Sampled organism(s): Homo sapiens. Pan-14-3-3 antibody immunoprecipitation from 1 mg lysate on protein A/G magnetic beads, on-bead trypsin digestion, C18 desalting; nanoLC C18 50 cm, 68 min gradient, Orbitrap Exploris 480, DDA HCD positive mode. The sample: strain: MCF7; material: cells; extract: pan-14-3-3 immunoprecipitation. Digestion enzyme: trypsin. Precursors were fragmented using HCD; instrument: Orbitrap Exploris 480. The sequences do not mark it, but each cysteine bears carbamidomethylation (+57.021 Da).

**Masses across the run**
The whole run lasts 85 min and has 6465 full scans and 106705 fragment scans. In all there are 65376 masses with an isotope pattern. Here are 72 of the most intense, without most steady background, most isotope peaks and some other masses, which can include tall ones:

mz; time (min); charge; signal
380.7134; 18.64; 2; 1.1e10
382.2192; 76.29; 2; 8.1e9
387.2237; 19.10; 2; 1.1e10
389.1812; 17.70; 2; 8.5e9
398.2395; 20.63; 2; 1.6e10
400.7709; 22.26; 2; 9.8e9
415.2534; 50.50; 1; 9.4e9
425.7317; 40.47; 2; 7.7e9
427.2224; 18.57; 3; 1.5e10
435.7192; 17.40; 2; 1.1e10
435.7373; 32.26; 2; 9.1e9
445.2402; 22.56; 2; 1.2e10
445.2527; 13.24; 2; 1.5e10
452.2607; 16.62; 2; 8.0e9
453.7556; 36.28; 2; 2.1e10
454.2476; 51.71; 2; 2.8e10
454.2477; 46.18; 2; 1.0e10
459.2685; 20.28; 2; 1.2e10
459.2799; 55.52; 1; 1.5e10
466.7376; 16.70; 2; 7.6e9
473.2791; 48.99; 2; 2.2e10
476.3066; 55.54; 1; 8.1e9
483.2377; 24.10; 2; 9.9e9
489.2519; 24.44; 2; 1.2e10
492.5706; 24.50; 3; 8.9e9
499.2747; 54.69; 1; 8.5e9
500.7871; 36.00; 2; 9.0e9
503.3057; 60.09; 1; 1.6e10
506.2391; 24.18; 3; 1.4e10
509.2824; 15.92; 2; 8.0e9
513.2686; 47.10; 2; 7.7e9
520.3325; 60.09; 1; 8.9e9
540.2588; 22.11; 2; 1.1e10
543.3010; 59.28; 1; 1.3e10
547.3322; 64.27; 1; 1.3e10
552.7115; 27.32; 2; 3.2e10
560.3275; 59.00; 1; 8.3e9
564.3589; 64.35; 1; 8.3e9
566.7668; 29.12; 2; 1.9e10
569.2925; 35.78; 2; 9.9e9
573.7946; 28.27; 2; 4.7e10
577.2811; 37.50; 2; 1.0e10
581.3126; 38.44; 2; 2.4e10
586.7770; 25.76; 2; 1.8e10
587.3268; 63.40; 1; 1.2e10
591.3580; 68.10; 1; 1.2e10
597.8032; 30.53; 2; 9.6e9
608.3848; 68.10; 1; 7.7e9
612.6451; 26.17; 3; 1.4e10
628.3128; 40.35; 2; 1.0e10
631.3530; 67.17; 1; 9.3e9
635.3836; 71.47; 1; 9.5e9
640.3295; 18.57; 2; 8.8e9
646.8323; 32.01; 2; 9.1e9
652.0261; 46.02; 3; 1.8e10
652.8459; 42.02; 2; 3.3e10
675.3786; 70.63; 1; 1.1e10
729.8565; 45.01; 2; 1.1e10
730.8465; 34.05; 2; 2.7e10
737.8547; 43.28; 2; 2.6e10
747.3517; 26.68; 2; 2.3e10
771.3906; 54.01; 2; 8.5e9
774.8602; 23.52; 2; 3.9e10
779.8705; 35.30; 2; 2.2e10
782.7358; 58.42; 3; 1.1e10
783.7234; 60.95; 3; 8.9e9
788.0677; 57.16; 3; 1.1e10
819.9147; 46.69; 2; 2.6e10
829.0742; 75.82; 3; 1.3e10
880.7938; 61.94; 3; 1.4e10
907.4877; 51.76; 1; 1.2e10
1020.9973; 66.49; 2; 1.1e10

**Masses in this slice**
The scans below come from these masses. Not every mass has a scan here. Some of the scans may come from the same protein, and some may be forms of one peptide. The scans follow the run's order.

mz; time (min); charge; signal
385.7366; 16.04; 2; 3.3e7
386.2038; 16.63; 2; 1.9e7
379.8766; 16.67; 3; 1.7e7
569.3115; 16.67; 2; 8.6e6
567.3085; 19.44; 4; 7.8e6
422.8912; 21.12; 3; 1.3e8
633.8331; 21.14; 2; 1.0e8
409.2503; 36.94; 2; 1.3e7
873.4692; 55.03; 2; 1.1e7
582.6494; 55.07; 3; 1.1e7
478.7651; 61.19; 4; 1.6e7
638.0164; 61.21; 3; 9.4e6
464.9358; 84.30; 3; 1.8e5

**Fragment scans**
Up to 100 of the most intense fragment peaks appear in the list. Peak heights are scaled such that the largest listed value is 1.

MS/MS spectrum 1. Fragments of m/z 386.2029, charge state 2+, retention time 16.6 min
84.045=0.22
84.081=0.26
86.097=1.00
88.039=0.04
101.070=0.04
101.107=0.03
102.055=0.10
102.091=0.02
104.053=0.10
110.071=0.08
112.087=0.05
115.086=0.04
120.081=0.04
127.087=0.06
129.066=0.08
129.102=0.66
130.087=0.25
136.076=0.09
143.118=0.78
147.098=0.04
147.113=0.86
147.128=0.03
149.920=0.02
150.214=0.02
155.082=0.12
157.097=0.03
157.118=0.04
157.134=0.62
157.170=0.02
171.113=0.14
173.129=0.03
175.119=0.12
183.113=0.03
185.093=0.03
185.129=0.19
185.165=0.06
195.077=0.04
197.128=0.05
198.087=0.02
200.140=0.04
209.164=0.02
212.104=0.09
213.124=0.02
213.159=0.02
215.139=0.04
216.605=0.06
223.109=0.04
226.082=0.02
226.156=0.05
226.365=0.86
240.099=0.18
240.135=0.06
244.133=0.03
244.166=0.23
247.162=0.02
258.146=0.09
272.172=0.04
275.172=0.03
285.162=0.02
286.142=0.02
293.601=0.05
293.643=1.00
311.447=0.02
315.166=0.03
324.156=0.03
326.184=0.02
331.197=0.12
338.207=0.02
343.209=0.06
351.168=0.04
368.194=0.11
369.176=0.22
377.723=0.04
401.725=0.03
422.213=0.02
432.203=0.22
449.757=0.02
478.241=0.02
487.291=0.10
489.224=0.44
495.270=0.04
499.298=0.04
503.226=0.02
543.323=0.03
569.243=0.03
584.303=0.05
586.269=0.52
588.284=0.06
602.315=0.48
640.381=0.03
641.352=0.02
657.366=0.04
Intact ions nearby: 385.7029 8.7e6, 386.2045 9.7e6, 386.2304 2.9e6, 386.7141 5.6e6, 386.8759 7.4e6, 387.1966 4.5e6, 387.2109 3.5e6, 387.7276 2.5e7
Peptide: ALPGPCR selected as M+1 [95%]
From: Protein FAM110A (FAM110A, Q9BQ89) (or a close relative)
Labelled peaks: 86.097 -> Imm-L/I; 112.087 -> Imm-R-NH3; 157.134 -> a2; 175.119 -> y1; 185.129 -> b2; 293.643 -> y5^2; 432.203 -> y3; 489.224 -> y4

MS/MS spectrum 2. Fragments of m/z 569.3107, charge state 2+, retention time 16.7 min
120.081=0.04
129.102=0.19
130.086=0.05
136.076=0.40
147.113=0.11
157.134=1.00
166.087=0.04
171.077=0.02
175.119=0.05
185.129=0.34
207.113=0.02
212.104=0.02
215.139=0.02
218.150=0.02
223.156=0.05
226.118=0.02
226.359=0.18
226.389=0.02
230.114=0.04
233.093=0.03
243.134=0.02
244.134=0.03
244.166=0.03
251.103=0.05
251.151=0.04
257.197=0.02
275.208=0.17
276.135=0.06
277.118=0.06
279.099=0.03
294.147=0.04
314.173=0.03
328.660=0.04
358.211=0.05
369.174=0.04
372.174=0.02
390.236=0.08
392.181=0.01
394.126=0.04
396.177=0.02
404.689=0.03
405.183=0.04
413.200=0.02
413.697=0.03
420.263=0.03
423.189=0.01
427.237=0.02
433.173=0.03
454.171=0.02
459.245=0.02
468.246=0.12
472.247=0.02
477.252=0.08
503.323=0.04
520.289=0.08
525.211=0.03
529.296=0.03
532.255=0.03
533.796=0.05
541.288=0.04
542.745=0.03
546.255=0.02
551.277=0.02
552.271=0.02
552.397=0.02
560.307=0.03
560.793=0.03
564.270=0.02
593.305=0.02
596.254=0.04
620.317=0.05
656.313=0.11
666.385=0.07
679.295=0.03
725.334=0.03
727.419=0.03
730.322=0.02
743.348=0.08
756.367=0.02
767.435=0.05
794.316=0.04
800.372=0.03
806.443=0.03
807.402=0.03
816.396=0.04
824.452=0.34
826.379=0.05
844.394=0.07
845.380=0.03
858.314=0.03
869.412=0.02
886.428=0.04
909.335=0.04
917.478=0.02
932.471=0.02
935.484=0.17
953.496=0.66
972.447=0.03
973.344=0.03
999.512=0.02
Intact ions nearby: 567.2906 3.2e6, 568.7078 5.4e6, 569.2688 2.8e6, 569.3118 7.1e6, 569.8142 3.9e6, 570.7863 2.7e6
Peptide: AIEGTYIDKK [99%]
From: Small ribosomal subunit protein uS17 (RPS11, P62280)
Labelled peaks: 129.102 -> y1-H2O; 130.086 -> y1-NH3; 136.076 -> Imm-Y; 147.113 -> y1; 157.134 -> a2; 185.129 -> b2; 215.139 -> internal IE-CO; 243.134 -> internal IE; 257.197 -> y2-H2O; 275.208 -> y2; 314.173 -> b3; 390.236 -> y3; 392.181 -> internal YID; 468.246 -> y8-H2O^2; 472.247 -> b5; 477.252 -> y8^2; 503.323 -> y4; 533.796 -> y9^2; 560.307 -> precursor-H2O^2; 560.793 -> precursor-NH3^2; 666.385 -> y5; 767.435 -> y6; 806.443 -> y7-H2O; 824.452 -> y7; 935.484 -> y8-H2O; 953.496 -> y8

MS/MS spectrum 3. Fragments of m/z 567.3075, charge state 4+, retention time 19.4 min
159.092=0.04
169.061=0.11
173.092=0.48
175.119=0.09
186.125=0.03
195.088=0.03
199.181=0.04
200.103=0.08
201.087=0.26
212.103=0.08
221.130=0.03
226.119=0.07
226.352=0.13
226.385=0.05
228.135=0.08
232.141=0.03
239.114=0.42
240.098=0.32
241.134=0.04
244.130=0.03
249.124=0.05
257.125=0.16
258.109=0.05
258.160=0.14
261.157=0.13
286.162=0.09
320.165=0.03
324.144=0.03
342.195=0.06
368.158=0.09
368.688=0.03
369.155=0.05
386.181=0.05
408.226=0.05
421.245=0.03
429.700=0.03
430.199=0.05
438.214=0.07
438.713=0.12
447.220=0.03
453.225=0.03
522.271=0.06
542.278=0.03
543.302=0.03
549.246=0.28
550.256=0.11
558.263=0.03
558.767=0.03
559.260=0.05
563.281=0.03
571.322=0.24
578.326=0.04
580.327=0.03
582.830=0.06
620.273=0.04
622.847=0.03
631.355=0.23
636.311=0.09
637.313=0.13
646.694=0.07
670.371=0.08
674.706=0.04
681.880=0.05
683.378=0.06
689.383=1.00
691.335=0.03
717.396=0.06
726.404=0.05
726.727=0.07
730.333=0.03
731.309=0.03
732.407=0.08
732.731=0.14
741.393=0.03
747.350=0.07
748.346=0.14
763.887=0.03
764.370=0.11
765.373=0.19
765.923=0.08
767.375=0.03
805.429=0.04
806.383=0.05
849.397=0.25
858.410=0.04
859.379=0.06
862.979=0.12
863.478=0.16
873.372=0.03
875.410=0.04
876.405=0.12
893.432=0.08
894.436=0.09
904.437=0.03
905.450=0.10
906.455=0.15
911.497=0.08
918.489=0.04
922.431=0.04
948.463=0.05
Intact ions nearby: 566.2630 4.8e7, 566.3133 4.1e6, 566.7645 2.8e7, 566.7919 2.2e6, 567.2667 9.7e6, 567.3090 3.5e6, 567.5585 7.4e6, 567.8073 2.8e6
Peptide: AEGAGRPPPATPPRPPPSTSAVR [99%]
From: Protein FAM110A (FAM110A, Q9BQ89)
Labelled peaks: 173.092 -> a2; 175.119 -> y1; 201.087 -> b2; 240.098 -> b3-H2O; 258.109 -> b3; 320.165 -> b7^2; 368.158 -> b5-H2O; 368.688 -> b8^2; 421.245 -> y12^3; 543.302 -> y16^3; 582.830 -> y11^2; 622.847 -> y12-NH3^2; 631.355 -> y12^2; 646.694 -> y19^3; 670.371 -> y20^3; 681.880 -> y13^2; 689.383 -> y21^3; 717.396 -> y7; 765.923 -> y15^2; 862.979 -> y17^2; 863.478 -> y17^2 iso1; 911.497 -> y9

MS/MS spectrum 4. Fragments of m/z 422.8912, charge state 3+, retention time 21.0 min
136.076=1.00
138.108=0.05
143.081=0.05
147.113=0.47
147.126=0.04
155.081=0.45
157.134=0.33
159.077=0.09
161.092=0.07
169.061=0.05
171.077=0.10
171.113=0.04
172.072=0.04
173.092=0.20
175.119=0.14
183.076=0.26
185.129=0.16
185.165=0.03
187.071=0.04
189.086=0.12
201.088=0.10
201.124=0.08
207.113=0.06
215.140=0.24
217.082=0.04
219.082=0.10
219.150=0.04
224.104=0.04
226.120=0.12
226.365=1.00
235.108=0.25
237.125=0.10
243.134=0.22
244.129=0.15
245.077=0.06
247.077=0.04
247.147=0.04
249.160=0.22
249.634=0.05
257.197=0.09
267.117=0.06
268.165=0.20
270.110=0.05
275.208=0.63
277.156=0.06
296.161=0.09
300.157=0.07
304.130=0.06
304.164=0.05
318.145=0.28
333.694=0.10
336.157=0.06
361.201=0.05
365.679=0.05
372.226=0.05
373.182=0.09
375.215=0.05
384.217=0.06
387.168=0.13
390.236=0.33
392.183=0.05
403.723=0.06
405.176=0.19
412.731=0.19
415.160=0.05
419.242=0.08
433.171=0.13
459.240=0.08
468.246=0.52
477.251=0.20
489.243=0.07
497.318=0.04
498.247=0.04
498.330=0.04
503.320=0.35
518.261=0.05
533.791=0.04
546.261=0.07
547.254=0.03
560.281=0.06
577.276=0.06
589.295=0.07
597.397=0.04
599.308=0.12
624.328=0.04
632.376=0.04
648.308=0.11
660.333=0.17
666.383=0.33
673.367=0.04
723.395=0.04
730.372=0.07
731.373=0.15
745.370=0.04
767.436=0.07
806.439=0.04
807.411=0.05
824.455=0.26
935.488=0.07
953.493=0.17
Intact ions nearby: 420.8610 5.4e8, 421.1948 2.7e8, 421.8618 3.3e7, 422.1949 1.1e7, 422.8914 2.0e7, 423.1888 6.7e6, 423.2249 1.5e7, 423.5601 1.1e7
Against scan 2, the neutral mass is about 129.04 Da heavier. Shared peaks include that scan's y3, y4, y5, y6, y7, y8, y8^2 and y9^2.
Peptide: EAIEGTYIDKK [99%]
From: Small ribosomal subunit protein uS17 (RPS11, P62280)
Labelled peaks: 136.076 -> Imm-Y; 138.108 -> y2^2; 147.113 -> y1; 157.134 -> internal AI-CO; 159.077 -> internal GT; 169.061 -> internal EG-H2O; 173.092 -> a2; 183.076 -> b2-H2O; 185.129 -> internal AI; 187.071 -> internal EG; 201.088 -> b2; 215.140 -> internal IE-CO; 243.134 -> internal IE; 244.129 -> internal DK; 249.160 -> internal YI-CO; 257.197 -> y2-H2O; 275.208 -> y2; 277.156 -> internal YI; 296.161 -> b3-H2O; 300.157 -> internal IEG; 333.694 -> y5^2; 372.226 -> y3-H2O; 375.215 -> y6-H2O^2; 384.217 -> y6^2; 390.236 -> y3; 392.183 -> internal YID; 403.723 -> y7-H2O^2; 412.731 -> y7^2; 468.246 -> y8-H2O^2; 477.251 -> y8^2; 503.320 -> y4; 533.791 -> y9^2; 666.383 -> y5; 767.436 -> y6; 806.439 -> y7-H2O; 824.455 -> y7; 935.488 -> y8-H2O; 953.493 -> y8

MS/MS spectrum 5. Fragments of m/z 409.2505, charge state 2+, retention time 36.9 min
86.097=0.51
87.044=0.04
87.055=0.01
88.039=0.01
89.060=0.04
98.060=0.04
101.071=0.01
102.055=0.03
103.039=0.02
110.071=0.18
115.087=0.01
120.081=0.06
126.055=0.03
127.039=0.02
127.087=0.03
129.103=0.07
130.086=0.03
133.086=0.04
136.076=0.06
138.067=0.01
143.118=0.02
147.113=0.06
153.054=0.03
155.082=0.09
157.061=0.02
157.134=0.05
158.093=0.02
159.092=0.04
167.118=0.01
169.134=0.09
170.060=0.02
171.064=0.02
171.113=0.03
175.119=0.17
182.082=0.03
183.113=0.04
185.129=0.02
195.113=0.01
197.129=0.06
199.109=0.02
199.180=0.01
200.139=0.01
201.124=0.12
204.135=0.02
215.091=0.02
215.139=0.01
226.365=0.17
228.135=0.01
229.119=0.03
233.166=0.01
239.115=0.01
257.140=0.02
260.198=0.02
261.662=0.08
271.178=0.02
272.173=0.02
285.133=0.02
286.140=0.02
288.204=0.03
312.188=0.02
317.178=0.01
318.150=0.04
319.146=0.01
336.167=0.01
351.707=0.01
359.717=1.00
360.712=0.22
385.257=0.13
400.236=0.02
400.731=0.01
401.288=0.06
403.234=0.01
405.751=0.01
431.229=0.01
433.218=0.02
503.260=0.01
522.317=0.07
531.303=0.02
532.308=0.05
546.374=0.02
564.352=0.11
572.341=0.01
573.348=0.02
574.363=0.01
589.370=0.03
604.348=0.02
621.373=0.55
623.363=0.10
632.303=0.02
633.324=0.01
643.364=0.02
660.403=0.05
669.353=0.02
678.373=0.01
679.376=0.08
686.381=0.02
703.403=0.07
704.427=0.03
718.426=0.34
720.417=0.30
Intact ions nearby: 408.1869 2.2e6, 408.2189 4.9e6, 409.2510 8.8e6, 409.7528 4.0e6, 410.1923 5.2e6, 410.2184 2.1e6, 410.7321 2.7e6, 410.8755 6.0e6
Peptide: VPGYLLR [99%]
From: Protein FAM110A (FAM110A, Q9BQ89)
Labelled peaks: 86.097 -> Imm-L/I; 127.087 -> internal PG-CO; 136.076 -> Imm-Y; 155.082 -> internal PG; 158.093 -> y1-NH3; 169.134 -> a2; 175.119 -> y1; 197.129 -> b2; 271.178 -> y2-NH3; 288.204 -> y2; 359.717 -> y6^2; 401.288 -> y3; 431.229 -> internal PGYL; 564.352 -> y4; 604.348 -> y5-NH3; 621.373 -> y5; 718.426 -> y6

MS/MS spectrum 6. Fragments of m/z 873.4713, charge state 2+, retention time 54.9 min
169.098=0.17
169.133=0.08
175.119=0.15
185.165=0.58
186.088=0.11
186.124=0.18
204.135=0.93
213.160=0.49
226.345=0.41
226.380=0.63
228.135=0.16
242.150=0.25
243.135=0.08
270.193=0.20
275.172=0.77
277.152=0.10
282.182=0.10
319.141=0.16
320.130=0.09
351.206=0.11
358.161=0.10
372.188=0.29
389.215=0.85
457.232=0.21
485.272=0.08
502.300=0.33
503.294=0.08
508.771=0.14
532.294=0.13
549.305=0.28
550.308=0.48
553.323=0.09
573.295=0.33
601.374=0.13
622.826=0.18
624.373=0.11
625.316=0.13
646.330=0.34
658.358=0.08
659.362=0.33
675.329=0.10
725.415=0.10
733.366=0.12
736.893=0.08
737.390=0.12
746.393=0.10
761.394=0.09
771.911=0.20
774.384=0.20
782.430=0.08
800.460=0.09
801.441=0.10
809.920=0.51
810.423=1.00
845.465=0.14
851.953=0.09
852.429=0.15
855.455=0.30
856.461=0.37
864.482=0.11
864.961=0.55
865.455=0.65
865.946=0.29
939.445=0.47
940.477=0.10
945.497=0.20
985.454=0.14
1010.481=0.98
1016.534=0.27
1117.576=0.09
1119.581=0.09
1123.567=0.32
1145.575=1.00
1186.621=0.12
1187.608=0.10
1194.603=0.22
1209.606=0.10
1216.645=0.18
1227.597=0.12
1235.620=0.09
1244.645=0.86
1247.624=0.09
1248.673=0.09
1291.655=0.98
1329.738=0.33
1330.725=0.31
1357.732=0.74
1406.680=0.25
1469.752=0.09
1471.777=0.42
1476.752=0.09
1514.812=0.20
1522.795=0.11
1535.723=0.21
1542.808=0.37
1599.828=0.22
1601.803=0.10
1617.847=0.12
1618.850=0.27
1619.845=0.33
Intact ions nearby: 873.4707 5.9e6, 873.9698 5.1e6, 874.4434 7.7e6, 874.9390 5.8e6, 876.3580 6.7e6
Peptide: RLPWATGYAEVINAGK [99%]
From: Protein phosphatase 1H (PPM1H, Q9ULR3)
Labelled peaks: 186.124 -> y2-H2O; 204.135 -> y2; 270.193 -> b2; 275.172 -> y3; 372.188 -> y4-NH3; 389.215 -> y4; 485.272 -> y5-NH3; 502.300 -> y5; 508.771 -> b9^2; 553.323 -> b4; 573.295 -> b10^2; 601.374 -> y6; 622.826 -> b11^2; 725.415 -> b6; 771.911 -> b14^2; 782.430 -> b7; 801.441 -> y8; 864.961 -> precursor-NH3^2; 865.455 -> precursor-NH3^2 iso1; 945.497 -> b8; 1016.534 -> b9; 1117.576 -> a10; 1145.575 -> b10; 1216.645 -> a11; 1244.645 -> b11; 1329.738 -> a12; 1357.732 -> b12; 1471.777 -> b13; 1476.752 -> y14; 1514.812 -> a14; 1542.808 -> b14; 1599.828 -> b15
Likely co-fragmented peptide: VLEDPAIASDESFGAVK (2+, m/z 874.44): 213.160 -> b2; 457.232 -> b4; 625.316 -> b6; 939.445 -> y9; 1010.481 -> y10; 1123.567 -> y11; 1194.603 -> y12; 1291.655 -> y13; 1406.680 -> y14; 1535.723 -> y15

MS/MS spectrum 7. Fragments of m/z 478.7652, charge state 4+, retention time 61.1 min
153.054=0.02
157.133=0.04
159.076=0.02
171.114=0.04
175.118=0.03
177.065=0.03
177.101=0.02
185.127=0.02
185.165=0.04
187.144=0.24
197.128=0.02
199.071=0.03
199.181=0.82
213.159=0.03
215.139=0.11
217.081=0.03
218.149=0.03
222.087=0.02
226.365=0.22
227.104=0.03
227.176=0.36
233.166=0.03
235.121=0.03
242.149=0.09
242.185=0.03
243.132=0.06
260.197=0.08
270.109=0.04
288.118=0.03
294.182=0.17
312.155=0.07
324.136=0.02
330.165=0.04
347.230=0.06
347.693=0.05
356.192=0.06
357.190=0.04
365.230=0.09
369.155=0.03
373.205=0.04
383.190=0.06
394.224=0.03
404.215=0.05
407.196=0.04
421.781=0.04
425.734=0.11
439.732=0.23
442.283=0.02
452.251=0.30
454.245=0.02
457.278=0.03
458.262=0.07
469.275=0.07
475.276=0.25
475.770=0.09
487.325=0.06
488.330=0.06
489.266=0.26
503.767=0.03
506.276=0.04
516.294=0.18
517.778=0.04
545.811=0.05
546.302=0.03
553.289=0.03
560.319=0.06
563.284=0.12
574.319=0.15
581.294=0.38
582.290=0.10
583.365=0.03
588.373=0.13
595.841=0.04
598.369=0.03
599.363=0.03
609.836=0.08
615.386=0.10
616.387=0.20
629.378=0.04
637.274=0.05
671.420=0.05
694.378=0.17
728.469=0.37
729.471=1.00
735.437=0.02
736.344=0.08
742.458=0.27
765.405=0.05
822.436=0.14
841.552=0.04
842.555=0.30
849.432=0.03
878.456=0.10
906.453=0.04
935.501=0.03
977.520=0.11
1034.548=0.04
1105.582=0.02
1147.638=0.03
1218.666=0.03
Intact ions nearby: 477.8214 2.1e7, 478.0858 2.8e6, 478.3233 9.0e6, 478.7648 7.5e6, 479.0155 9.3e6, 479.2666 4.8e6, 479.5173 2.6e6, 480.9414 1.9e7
Peptide: KIPHECLVIGALESAFK [99%]
From: Protein phosphatase 1H (PPM1H, Q9ULR3)
Labelled peaks: 242.149 -> internal IGA; 242.185 -> b2; 270.109 -> internal ESA-H2O; 288.118 -> internal ESA; 294.182 -> y2; 312.155 -> internal LES-H2O; 330.165 -> internal LES; 347.693 -> y6^2; 383.190 -> b6^2; 439.732 -> b7^2; 452.251 -> y4; 489.266 -> b8^2; 545.811 -> b9^2; 563.284 -> y5-H2O; 574.319 -> b10^2; 581.294 -> y5; 609.836 -> b11^2; 637.274 -> internal PHECL; 694.378 -> y6; 736.344 -> internal PHECLV; 822.436 -> y8; 878.456 -> b7; 977.520 -> b8; 1147.638 -> b10; 1218.666 -> b11

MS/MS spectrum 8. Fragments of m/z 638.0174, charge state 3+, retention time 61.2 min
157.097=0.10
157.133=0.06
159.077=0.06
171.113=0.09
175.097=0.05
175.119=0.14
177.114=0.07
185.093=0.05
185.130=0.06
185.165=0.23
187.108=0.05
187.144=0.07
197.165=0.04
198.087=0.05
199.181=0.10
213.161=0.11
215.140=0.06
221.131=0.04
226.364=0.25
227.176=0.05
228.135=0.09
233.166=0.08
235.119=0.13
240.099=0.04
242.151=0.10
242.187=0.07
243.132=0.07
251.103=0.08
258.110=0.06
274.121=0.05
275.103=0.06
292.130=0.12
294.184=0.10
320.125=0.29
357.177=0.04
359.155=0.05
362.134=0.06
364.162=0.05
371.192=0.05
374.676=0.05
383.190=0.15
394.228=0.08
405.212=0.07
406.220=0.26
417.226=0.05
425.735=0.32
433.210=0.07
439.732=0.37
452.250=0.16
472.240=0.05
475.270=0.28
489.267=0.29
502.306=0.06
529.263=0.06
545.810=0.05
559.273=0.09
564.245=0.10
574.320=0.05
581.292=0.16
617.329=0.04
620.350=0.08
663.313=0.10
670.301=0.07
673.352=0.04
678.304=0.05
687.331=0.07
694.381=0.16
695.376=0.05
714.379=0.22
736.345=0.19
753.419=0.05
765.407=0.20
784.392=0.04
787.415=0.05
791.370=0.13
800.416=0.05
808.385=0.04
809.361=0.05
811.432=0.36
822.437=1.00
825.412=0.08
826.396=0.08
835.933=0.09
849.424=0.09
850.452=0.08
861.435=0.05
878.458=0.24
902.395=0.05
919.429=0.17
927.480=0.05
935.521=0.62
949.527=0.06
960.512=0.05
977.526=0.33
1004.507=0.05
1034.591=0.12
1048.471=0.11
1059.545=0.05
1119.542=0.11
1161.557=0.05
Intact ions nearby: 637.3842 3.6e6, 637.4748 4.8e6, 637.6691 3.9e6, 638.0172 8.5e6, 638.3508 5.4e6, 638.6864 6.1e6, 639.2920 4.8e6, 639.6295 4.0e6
The same neutral mass as scan 7, in a different charge state and at about the same time. The peaks in common include scan 7's b8^2, b9^2, b10^2, y2, y4, y5, y6 and y8.
Peptide: KIPHECLVIGALESAFK [99%]
From: Protein phosphatase 1H (PPM1H, Q9ULR3)
Labelled peaks: 242.151 -> internal IGA; 242.187 -> b2; 294.184 -> y2; 364.162 -> internal PHE; 371.192 -> internal GALE; 374.676 -> b6-NH3^2; 383.190 -> b6^2; 439.732 -> b7^2; 452.250 -> y4; 489.267 -> b8^2; 545.810 -> b9^2; 574.320 -> b10^2; 581.292 -> y5; 694.381 -> y6; 736.345 -> internal PHECLV; 787.415 -> y14^2; 822.437 -> y8; 835.933 -> y15^2; 861.435 -> b7-NH3; 878.458 -> b7; 935.521 -> y9; 949.527 -> a8; 977.526 -> b8; 1034.591 -> y10

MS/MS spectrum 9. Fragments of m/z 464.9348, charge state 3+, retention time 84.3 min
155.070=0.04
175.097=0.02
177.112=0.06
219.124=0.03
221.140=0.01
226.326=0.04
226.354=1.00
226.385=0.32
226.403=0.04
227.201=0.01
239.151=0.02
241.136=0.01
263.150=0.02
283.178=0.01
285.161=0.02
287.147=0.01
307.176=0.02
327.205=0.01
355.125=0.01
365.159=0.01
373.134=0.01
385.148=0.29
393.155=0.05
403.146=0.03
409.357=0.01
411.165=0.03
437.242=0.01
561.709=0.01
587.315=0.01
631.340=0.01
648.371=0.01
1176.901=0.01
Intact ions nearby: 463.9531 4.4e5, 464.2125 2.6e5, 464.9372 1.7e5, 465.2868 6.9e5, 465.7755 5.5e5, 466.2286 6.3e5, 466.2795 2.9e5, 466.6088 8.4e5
Peptide: unidentified

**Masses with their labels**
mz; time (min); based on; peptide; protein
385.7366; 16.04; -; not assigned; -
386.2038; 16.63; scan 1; ALPGPCR selected as M+1; FAM110A (or a close relative)
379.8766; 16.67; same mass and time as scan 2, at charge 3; AIEGTYIDKK; RPS11
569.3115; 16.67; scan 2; AIEGTYIDKK; RPS11
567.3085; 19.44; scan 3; AEGAGRPPPATPPRPPPSTSAVR; FAM110A
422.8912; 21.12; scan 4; EAIEGTYIDKK; RPS11
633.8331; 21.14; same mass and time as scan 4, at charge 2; EAIEGTYIDKK; RPS11
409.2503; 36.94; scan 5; VPGYLLR; FAM110A
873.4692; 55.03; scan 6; RLPWATGYAEVINAGK; PPM1H
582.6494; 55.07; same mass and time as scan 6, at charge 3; RLPWATGYAEVINAGK; PPM1H
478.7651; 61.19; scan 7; KIPHECLVIGALESAFK; PPM1H
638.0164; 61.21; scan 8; KIPHECLVIGALESAFK; PPM1H
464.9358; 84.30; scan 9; not assigned; -

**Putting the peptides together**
- Scans 1, 3 and 5: 3 peptides of Protein FAM110A (FAM110A, Q9BQ89). These scans cover residues 24-30, 92-98 and 130-152 of its 295 residues. 1 of the peptides could also come from a close relative.
- Scans 2 and 4: 2 peptides of Small ribosomal subunit protein uS17 (RPS11, P62280). These scans cover residues 49-59 of its 158 residues.
- Scans 6, 7 and 8: 2 peptides of Protein phosphatase 1H (PPM1H, Q9ULR3). These scans cover residues 73-88 and 234-250 of its 514 residues.